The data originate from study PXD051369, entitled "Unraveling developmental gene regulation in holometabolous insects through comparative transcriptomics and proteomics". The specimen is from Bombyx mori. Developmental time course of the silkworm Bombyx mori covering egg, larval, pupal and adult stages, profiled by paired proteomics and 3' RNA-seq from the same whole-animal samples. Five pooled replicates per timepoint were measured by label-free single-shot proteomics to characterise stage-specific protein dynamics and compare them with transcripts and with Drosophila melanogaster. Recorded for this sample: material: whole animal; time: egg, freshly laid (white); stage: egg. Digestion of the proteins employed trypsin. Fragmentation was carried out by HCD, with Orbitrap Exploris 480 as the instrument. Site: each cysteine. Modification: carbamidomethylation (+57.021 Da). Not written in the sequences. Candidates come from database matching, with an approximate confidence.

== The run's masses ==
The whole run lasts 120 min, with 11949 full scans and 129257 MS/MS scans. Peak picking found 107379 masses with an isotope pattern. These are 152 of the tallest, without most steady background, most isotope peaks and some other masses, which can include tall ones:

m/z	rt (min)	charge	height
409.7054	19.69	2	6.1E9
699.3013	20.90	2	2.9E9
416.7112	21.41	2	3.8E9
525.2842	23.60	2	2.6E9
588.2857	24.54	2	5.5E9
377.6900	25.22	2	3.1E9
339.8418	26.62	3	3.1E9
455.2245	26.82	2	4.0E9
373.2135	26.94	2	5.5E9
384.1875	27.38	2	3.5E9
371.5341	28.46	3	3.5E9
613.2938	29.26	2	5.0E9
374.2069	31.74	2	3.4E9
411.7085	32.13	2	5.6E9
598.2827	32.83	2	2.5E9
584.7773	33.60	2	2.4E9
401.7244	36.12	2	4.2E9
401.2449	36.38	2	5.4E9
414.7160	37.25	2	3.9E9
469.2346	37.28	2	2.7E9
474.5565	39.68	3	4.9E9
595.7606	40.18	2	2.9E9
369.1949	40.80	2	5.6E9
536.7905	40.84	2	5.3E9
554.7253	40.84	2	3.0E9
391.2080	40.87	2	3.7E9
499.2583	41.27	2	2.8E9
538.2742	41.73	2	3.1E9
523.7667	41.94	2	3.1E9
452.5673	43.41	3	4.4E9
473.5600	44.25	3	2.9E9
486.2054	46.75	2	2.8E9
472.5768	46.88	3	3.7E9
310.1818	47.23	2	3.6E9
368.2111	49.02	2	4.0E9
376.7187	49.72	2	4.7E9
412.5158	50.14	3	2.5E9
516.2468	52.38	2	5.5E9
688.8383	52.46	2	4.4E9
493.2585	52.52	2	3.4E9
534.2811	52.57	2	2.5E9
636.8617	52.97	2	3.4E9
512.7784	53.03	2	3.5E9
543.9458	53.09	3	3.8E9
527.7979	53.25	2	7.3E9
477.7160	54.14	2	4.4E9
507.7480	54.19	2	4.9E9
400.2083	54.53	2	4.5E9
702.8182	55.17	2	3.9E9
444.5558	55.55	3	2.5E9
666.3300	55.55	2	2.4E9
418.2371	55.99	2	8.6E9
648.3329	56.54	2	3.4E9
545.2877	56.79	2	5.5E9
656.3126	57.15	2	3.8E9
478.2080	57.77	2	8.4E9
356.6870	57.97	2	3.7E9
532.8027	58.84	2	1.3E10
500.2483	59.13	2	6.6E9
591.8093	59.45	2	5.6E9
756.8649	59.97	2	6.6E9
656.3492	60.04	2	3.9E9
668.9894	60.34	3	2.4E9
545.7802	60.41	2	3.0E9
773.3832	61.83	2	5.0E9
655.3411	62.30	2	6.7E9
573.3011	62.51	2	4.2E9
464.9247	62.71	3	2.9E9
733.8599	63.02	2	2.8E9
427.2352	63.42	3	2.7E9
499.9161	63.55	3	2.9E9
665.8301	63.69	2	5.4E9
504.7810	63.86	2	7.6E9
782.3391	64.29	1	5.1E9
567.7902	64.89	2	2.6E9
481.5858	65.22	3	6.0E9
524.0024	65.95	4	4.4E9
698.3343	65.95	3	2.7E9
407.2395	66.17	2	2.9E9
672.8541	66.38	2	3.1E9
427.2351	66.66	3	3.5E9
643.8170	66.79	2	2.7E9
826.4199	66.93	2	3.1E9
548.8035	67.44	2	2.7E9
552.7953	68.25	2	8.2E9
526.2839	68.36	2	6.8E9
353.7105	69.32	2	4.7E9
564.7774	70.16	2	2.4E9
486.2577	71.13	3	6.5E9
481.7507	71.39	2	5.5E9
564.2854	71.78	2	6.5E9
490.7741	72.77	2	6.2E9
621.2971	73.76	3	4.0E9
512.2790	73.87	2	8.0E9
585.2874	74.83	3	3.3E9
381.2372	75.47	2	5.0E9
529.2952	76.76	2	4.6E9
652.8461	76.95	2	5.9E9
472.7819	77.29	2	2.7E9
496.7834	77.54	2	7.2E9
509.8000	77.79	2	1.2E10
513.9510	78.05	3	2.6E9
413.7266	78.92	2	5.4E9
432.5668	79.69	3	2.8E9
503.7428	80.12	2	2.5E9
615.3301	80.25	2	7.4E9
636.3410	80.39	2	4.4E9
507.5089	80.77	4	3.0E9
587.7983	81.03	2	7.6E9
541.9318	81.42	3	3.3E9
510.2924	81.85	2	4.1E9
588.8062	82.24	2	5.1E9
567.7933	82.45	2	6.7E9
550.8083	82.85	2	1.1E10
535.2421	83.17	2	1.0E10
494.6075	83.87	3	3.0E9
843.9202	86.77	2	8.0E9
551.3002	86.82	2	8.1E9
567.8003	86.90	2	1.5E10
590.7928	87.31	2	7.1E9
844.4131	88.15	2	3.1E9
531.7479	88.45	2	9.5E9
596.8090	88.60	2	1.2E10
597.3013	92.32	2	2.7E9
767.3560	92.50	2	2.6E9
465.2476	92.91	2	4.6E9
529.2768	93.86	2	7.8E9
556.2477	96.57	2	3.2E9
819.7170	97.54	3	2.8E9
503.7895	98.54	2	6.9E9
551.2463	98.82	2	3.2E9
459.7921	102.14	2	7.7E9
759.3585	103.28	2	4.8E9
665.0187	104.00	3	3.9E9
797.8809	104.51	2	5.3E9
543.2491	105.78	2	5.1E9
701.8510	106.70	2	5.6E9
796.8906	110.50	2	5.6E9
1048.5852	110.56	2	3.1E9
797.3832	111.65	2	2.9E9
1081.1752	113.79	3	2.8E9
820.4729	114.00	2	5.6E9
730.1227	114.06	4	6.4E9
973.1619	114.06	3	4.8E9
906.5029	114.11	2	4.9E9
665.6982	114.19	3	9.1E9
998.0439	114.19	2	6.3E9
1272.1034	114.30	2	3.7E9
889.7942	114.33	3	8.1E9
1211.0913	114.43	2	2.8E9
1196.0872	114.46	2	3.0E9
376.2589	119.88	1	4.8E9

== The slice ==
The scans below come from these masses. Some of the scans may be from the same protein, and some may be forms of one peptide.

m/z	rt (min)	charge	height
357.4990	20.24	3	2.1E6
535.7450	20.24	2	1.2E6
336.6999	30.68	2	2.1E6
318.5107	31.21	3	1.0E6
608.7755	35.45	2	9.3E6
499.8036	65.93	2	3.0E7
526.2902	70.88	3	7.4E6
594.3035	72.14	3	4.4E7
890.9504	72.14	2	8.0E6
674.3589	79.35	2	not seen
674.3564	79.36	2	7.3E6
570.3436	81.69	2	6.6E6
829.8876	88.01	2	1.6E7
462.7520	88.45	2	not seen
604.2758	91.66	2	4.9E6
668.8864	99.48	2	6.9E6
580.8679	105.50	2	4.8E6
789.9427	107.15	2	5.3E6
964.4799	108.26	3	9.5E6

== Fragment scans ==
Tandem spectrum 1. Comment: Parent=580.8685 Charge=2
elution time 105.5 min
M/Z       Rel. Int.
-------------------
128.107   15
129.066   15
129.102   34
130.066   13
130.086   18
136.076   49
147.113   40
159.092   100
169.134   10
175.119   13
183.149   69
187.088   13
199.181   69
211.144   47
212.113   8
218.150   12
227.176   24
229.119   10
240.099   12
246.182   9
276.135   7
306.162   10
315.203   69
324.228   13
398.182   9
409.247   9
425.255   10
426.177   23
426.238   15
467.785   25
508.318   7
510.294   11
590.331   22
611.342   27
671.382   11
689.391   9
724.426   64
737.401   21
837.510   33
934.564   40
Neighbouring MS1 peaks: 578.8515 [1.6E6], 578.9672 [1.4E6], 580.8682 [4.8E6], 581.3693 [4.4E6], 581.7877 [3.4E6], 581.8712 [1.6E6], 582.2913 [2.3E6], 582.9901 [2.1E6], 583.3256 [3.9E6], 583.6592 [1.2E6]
Candidates:
#1 ILPLLTTYVK, 0.99
Matched peaks: 129.102 = y1-H2O, 130.086 = y1-NH3, 136.076 = Imm-Y, 147.113 = y1, 183.149 = internal LP-CO, 199.181 = a2, 211.144 = internal LP, 227.176 = b2, 246.182 = y2, 324.228 = b3, 409.247 = y3, 467.785 = y8 2+, 510.294 = y4, 611.342 = y5, 689.391 = internal PLLTTY, 724.426 = y6, 837.510 = y7, 934.564 = y8

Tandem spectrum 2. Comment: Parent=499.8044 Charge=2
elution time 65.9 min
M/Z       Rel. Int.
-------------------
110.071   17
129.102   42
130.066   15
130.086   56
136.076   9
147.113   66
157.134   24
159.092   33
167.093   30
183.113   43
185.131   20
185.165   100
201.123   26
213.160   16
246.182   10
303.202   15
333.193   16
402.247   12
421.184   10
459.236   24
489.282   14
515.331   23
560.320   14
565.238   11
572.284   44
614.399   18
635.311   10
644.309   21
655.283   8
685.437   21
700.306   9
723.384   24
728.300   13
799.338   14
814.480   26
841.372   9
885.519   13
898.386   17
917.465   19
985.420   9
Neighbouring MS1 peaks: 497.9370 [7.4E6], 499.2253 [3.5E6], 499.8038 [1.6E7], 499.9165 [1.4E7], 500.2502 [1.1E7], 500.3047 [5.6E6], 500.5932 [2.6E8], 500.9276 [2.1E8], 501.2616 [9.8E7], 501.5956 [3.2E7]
Candidates:
#1 LAEAVLVGAR, 0.99
Matched peaks: 157.134 = a2, 185.131 = b2, 402.247 = y4, 515.331 = y5, 614.399 = y6, 685.437 = y7, 814.480 = y8, 885.519 = y9

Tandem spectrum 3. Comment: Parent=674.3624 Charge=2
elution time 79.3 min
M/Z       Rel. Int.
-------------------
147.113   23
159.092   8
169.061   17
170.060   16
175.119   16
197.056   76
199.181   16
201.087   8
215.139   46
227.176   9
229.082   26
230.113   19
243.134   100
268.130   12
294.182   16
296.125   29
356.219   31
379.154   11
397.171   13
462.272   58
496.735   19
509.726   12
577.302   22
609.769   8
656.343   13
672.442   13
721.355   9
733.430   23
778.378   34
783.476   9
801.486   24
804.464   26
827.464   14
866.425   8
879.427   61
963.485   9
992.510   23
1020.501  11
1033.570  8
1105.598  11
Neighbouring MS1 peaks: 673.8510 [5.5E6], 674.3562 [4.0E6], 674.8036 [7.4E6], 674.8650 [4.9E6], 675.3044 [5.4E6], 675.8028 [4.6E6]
Candidates:
#1 LELLTGGSPTTMK, 0.99
Matched peaks: 147.113 = y1, 215.139 = a2, 243.134 = b2, 356.219 = b3, 577.302 = y5, 721.355 = y7, 778.378 = y8, 879.427 = y9, 992.510 = y10, 1105.598 = y11

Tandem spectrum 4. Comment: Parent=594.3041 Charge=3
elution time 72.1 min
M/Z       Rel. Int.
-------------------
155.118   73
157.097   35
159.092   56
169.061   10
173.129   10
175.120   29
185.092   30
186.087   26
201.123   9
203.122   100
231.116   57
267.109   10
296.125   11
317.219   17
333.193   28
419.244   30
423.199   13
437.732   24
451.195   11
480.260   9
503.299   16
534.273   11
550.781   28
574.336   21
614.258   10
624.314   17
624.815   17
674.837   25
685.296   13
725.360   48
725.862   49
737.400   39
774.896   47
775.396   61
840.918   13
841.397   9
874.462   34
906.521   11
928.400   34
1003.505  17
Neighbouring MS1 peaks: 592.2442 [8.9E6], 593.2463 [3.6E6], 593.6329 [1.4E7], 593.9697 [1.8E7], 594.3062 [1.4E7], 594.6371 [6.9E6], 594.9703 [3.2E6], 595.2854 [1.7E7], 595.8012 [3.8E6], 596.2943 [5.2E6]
Candidates:
#1 GQLPDYNSPVVLHADR, 0.60
Matched peaks: 169.061 = b2-NH3, 175.120 = y1, 186.087 = b2, 906.521 = y8

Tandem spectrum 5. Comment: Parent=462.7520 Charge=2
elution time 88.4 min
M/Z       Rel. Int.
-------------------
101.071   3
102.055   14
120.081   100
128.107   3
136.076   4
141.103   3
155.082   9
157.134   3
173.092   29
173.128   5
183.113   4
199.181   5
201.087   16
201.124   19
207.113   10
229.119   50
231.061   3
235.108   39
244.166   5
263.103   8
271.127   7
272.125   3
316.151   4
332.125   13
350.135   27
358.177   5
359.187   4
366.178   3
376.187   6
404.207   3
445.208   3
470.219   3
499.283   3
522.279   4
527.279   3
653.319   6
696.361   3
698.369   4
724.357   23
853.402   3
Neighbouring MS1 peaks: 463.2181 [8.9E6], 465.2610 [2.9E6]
Candidates:
#1 LAYFWPK, 0.60
Matched peaks: 120.081 = Imm-F, 136.076 = Imm-Y, 157.134 = a2, 244.166 = y2

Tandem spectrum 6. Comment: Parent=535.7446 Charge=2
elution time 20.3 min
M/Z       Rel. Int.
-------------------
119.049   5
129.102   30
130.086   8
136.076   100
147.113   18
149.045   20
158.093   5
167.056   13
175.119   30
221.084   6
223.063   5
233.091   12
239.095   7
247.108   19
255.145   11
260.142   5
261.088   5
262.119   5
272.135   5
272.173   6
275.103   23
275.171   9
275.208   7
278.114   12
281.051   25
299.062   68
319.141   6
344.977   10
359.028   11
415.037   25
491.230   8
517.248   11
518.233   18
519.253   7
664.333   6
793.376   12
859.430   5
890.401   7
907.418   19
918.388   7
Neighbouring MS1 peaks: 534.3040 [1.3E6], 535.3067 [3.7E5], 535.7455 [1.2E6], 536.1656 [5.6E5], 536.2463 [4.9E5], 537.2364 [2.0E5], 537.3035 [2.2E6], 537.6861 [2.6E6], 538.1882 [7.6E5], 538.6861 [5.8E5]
Candidates:
#1 YNEEEMKK, 0.99
Matched peaks: 129.102 = y1-H2O, 130.086 = y1-NH3, 136.076 = Imm-Y, 147.113 = y1, 261.088 = b2-NH3, 275.208 = y2, 278.114 = b2, 664.333 = y5, 793.376 = y6, 907.418 = y7

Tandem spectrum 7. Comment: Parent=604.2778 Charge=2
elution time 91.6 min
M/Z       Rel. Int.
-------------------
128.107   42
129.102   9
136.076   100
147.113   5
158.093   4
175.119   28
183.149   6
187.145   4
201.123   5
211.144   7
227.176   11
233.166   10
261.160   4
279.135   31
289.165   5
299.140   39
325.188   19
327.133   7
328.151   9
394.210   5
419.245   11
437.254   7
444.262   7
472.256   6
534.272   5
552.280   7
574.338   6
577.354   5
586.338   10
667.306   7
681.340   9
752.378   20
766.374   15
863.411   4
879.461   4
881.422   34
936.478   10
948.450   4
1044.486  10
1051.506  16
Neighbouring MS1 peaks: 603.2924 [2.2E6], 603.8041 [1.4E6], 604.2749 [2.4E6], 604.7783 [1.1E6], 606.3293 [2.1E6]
Candidates:
#1 YYEAFDLMR, 0.99
Matched peaks: 136.076 = Imm-Y, 158.093 = y1-NH3, 175.119 = y1, 299.140 = a2, 327.133 = b2, 419.245 = y3, 534.272 = y4, 681.340 = y5, 752.378 = y6, 863.411 = y7-H2O, 881.422 = y7, 1044.486 = y8

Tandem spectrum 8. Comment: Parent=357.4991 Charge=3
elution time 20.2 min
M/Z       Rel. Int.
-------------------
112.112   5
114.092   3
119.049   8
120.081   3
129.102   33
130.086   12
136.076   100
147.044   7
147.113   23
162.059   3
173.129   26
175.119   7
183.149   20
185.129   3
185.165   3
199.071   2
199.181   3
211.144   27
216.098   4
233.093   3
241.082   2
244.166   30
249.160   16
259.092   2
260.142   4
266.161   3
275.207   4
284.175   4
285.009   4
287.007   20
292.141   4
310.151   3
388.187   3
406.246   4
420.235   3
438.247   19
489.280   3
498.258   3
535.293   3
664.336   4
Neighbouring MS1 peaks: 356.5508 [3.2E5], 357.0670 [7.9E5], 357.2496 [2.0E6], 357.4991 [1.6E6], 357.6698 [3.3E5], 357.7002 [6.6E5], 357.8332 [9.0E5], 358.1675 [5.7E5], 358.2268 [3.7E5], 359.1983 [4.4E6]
Same neutral mass as scan 6, at another charge and at about the same time. Shared peaks include that scan's y1, y2 and y5.
Candidates:
#1 YNEEEMKK, 0.99
Matched peaks: 129.102 = y1-H2O, 130.086 = y1-NH3, 136.076 = Imm-Y, 147.113 = y1, 275.207 = y2, 388.187 = y6-H2O 2+, 406.246 = y3, 535.293 = y4, 664.336 = y5

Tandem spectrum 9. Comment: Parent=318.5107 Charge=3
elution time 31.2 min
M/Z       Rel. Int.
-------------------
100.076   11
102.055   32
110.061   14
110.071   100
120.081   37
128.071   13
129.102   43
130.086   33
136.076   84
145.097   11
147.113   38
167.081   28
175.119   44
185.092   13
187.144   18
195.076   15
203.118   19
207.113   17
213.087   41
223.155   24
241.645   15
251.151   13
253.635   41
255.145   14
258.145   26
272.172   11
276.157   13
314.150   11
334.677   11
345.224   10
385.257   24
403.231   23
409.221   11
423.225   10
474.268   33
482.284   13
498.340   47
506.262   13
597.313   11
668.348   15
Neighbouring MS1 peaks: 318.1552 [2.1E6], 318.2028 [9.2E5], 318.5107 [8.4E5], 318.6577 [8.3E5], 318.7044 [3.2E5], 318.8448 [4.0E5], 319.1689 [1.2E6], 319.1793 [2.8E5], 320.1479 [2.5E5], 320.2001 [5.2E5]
Candidates:
#1 ATLADHVAR, 0.99
Matched peaks: 110.071 = Imm-H, 145.097 = a2, 175.119 = y1, 241.645 = y4 2+, 334.677 = y6 2+, 345.224 = y3, 482.284 = y4, 597.313 = y5, 668.348 = y6

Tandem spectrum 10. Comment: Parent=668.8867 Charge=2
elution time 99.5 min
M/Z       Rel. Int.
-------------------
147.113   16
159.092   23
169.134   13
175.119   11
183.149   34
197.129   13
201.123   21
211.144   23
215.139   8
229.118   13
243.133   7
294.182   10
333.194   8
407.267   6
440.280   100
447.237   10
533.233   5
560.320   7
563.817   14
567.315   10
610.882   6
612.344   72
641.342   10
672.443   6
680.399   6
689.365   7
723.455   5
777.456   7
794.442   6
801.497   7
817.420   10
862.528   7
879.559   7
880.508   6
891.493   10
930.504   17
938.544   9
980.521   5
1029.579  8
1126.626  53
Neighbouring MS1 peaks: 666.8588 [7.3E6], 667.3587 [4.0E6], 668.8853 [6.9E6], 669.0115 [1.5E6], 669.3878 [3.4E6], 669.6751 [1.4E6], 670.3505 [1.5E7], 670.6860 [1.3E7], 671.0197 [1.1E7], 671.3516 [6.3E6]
Candidates:
#1 IPPVIQEINWK, 0.99
Matched peaks: 147.113 = y1, 159.092 = Imm-W, 169.134 = internal PV-CO, 183.149 = a2, 197.129 = internal PV, 211.144 = b2, 215.139 = internal EI-CO, 243.133 = internal EI, 294.182 = internal PPV, 333.194 = y2, 407.267 = b4, 447.237 = y3, 560.320 = y4, 563.817 = y9 2+, 567.315 = internal PVIQE, 612.344 = y10 2+, 680.399 = internal PVIQEI, 689.365 = y5, 777.456 = b7, 817.420 = y6, 930.504 = y7, 1029.579 = y8, 1126.626 = y9

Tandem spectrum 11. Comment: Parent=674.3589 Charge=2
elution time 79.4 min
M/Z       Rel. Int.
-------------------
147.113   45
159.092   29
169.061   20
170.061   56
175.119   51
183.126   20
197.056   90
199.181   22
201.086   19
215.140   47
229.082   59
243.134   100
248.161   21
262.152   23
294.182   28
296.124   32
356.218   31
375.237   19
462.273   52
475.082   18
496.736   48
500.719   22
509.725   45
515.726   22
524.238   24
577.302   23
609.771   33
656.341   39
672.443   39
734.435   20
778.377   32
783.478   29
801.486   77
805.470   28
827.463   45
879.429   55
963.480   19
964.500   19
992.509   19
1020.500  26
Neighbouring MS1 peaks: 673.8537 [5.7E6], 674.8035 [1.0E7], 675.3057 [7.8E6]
Same precursor as scan 3 and at about the same time. The peaks in common include scan 3's b2, b3, y1, y5, y8, y9 and y10.
Candidates:
#1 LELLTGGSPTTMK, 0.90
Matched peaks: 147.113 = y1, 215.140 = a2, 243.134 = b2, 356.218 = b3, 577.302 = y5, 778.377 = y8, 879.429 = y9, 992.509 = y10

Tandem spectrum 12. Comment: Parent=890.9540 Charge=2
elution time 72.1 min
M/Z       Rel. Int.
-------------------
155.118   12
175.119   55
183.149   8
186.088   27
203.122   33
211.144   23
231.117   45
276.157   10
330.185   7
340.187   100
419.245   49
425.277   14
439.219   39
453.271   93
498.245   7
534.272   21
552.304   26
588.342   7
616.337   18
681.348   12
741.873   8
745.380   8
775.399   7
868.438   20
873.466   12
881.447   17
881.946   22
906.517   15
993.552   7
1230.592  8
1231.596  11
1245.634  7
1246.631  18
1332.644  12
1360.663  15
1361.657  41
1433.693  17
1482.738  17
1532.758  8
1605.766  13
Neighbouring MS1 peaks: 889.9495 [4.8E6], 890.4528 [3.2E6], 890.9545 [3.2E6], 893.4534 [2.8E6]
Candidates:
#1 GQLPDYNSPVVLHADR, 0.90
Matched peaks: 175.119 = y1, 186.088 = b2, 498.245 = y4, 741.873 = y13 2+, 881.946 = parent-H2O 2+, 906.517 = y8, 993.552 = y9, 1482.738 = y13
Probably co-isolated: VMVTTGGTNLRDDIMR, charge 2, m/z 889.95; its peaks: 231.117 = b2, 330.185 = b3, 419.245 = y3, 534.272 = y4, 1245.634 = b12, 1360.663 = b13

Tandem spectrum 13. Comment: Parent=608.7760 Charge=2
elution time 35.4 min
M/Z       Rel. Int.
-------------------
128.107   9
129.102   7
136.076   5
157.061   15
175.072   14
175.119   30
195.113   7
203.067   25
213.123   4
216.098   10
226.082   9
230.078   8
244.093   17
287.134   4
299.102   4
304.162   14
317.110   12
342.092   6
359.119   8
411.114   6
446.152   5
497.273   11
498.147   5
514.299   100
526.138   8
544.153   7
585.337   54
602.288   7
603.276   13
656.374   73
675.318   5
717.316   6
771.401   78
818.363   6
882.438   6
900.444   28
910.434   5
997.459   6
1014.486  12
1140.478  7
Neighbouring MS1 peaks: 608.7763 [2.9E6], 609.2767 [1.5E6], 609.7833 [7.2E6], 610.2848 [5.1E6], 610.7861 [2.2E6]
Candidates:
#1 SDNEDAAPIER, 0.99
Matched peaks: 175.072 = a2, 175.119 = y1, 203.067 = b2, 216.098 = internal NE-CO, 226.082 = internal NE-H2O, 230.078 = internal DN, 244.093 = internal NE, 287.134 = y2-NH3, 299.102 = b3-H2O, 304.162 = y2, 317.110 = b3, 359.119 = internal DNE, 446.152 = b4, 497.273 = y4-NH3, 514.299 = y4, 544.153 = b5-NH3, 585.337 = y5, 656.374 = y6, 771.401 = y7, 882.438 = y8-H2O, 900.444 = y8, 997.459 = y9-NH3, 1014.486 = y9

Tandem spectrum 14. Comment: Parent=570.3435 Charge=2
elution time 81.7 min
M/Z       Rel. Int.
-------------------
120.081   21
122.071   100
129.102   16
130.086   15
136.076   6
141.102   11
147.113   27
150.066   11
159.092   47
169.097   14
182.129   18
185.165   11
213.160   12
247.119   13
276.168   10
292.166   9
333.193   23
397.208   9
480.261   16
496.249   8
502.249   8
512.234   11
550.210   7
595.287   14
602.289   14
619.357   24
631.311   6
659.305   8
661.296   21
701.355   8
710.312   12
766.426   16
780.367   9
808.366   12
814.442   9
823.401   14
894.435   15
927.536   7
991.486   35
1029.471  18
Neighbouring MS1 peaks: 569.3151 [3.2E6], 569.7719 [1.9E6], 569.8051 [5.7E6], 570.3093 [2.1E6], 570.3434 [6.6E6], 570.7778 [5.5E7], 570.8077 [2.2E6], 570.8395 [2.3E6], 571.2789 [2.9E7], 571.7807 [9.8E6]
Candidates:
#1 LVIIVPNDTR, 0.90
Matched peaks: 185.165 = a2, 213.160 = b2, 276.168 = y2, 602.289 = y5, 701.355 = y6, 814.442 = y7, 927.536 = y8

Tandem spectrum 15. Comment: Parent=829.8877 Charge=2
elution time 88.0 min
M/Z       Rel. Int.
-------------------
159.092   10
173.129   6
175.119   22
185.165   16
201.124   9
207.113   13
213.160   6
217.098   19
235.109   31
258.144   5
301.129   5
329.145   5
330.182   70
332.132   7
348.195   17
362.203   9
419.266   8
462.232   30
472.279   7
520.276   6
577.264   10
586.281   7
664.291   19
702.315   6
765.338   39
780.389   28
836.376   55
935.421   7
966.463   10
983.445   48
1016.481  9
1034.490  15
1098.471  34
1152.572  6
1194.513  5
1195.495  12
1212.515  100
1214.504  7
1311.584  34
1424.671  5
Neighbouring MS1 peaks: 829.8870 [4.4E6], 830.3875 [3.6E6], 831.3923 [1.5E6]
Candidates:
#1 FSLVNDFATSDSAER, 0.99
Matched peaks: 173.129 = internal SL-CO, 175.119 = y1, 185.165 = internal LV-CO, 201.124 = internal SL, 207.113 = a2, 213.160 = internal LV, 217.098 = b2-H2O, 235.109 = b2, 329.145 = internal VND, 330.182 = b3-H2O, 348.195 = b3, 462.232 = y4, 577.264 = y5, 664.291 = y6, 765.338 = y7, 836.376 = y8, 983.445 = y9, 1098.471 = y10, 1194.513 = y11-H2O, 1195.495 = y11-NH3, 1212.515 = y11, 1311.584 = y12, 1424.671 = y13

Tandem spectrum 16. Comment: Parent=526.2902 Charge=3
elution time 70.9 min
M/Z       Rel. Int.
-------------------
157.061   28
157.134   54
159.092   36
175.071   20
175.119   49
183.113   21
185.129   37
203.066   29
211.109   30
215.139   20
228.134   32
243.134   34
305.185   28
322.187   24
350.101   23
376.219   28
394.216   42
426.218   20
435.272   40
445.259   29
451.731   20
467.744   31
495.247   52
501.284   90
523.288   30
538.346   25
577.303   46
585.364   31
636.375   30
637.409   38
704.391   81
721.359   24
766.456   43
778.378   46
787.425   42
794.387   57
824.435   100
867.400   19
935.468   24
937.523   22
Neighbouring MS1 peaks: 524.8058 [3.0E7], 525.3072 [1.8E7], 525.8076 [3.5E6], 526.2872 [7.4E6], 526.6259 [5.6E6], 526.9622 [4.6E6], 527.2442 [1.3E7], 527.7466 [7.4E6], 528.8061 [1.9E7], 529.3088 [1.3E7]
Compared with scan 3, this peptide measures about 229.14 Da heavier. Recurring here: scan 3's y5, y7 and y8. Shifted by that mass: scan 3's b3 to 585.364 (b5 here).
Candidates:
#1 TKLELLTGGSPTTMK, 0.90
Matched peaks: 577.303 = y5, 585.364 = b5, 721.359 = y7, 778.378 = y8
Probably co-isolated: VQGMLFAGTK, charge 2, m/z 526.28; its peaks: 228.134 = b2, 305.185 = y3, 376.219 = y4, 523.288 = y5, 636.375 = y6, 824.435 = y8

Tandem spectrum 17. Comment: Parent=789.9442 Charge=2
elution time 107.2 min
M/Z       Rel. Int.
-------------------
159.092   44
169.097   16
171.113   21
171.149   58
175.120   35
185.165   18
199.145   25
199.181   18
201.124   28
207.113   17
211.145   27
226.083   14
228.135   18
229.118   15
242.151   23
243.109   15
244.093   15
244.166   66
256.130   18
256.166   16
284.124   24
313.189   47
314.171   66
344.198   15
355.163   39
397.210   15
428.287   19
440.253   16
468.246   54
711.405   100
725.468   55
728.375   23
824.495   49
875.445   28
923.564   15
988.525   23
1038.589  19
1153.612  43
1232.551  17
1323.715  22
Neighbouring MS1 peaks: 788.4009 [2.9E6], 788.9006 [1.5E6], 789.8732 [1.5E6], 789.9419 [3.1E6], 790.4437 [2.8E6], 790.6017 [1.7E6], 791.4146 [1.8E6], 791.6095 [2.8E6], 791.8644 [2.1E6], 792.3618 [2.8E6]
Candidates:
#1 AALGLDDVLPADALPK, 0.99
Matched peaks: 242.151 = internal ALG, 244.166 = y2, 256.166 = b3, 284.124 = internal PAD, 313.189 = b4, 355.163 = internal PADA, 397.210 = internal LPAD, 428.287 = y4, 468.246 = internal PADAL, 711.405 = y7, 824.495 = y8, 923.564 = y9, 1038.589 = y10, 1153.612 = y11, 1323.715 = y13

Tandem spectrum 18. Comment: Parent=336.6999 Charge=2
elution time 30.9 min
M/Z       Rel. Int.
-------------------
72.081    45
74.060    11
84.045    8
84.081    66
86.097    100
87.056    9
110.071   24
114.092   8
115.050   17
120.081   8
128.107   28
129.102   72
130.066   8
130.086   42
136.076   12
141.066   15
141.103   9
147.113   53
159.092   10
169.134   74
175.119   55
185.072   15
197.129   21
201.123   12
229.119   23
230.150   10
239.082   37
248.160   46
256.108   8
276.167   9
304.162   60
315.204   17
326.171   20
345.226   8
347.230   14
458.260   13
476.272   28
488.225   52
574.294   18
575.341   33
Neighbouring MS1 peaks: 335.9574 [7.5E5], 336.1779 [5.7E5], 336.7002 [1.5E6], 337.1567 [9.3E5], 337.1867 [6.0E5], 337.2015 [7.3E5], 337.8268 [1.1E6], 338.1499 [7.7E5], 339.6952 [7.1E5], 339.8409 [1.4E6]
Candidates: no reliable match

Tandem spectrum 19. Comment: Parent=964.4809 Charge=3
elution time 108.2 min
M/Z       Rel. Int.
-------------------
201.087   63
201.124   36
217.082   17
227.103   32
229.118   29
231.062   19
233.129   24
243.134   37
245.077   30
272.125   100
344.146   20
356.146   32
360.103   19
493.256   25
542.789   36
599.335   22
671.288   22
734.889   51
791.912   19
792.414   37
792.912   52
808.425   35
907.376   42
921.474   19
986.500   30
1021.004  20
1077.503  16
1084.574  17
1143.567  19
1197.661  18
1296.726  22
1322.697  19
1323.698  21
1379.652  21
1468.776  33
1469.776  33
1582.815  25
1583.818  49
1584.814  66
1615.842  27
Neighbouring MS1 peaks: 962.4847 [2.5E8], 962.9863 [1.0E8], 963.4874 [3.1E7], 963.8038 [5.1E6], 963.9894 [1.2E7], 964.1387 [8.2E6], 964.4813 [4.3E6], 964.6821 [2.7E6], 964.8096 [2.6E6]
Candidates:
#1 YGGFVRPAHVIVGDFPKESLDLDDEI via the M+3 peak, 0.90
Matched peaks: 243.134 = y2-H2O, 272.125 = internal VGD, 344.146 = internal DLD, 360.103 = internal DDE, 493.256 = b9 2+, 542.789 = b10 2+, 599.335 = b11 2+, 734.889 = b14 2+, 808.425 = b15 2+, 1021.004 = y18 2+, 1084.574 = b10, 1197.661 = b11, 1296.726 = b12, 1468.776 = b14, 1469.776 = b14 M+1, 1615.842 = b15

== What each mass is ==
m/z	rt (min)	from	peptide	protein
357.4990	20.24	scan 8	YNEEEMKK	CAP-Gly domain-containing protein (A0A8R1WJW1)
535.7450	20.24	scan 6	YNEEEMKK	CAP-Gly domain-containing protein (A0A8R1WJW1)
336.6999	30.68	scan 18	unknown	-
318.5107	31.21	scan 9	ATLADHVAR	Interferon-related developmental regulator 2 (A0A8R2M6I8)
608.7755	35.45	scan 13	SDNEDAAPIER	CAP-Gly domain-containing protein (A0A8R1WJW1)
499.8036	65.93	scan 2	LAEAVLVGAR	CAP-Gly domain-containing protein (A0A8R1WJW1)
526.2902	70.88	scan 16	TKLELLTGGSPTTMK	CAP-Gly domain-containing protein (A0A8R1WJW1)
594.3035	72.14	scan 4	GQLPDYNSPVVLHADR (uncertain)	GTP-binding protein 128up (A0A8R2QXG6), if the peptide is right
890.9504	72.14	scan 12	GQLPDYNSPVVLHADR	GTP-binding protein 128up (A0A8R2QXG6)
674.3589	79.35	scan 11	LELLTGGSPTTMK	CAP-Gly domain-containing protein (A0A8R1WJW1)
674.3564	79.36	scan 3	LELLTGGSPTTMK	CAP-Gly domain-containing protein (A0A8R1WJW1)
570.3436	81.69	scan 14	LVIIVPNDTR	Elp1
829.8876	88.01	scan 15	FSLVNDFATSDSAER	CAP-Gly domain-containing protein (A0A8R1WJW1)
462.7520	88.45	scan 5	LAYFWPK (uncertain)	Elp1, if the peptide is right
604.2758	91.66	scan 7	YYEAFDLMR	Elp1
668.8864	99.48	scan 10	IPPVIQEINWK	Elp1
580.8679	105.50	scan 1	ILPLLTTYVK	Elp1
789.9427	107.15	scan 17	AALGLDDVLPADALPK	Interferon-related developmental regulator 2 (A0A8R2M6I8)
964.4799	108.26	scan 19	YGGFVRPAHVIVGDFPKESLDLDDEI via the M+3 peak	CAP-Gly domain-containing protein (A0A8R1WJW1)

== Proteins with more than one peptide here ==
- Scans 1, 7, 10 and 14: 4 peptides of Elongator complex protein 1 (Elp1, D9N4J5). These scans cover residues 649-658, 690-698, 790-799 and 1257-1267 of its 1272 residues. Scan 5 may belong here too.
- Scans 2, 3, 6, 8, 11, 13, 15, 16 and 19: 7 peptides of CAP-Gly domain-containing protein (A0A8R1WJW1). These scans cover residues 19-29, 42-56, 94-108, 135-142, 157-166 and 222-247 of its 247 residues.
- Scans 9 and 17: 2 peptides of Interferon-related developmental regulator 2 (A0A8R2M6I8). These scans cover residues 102-110 and 374-389 of its 425 residues.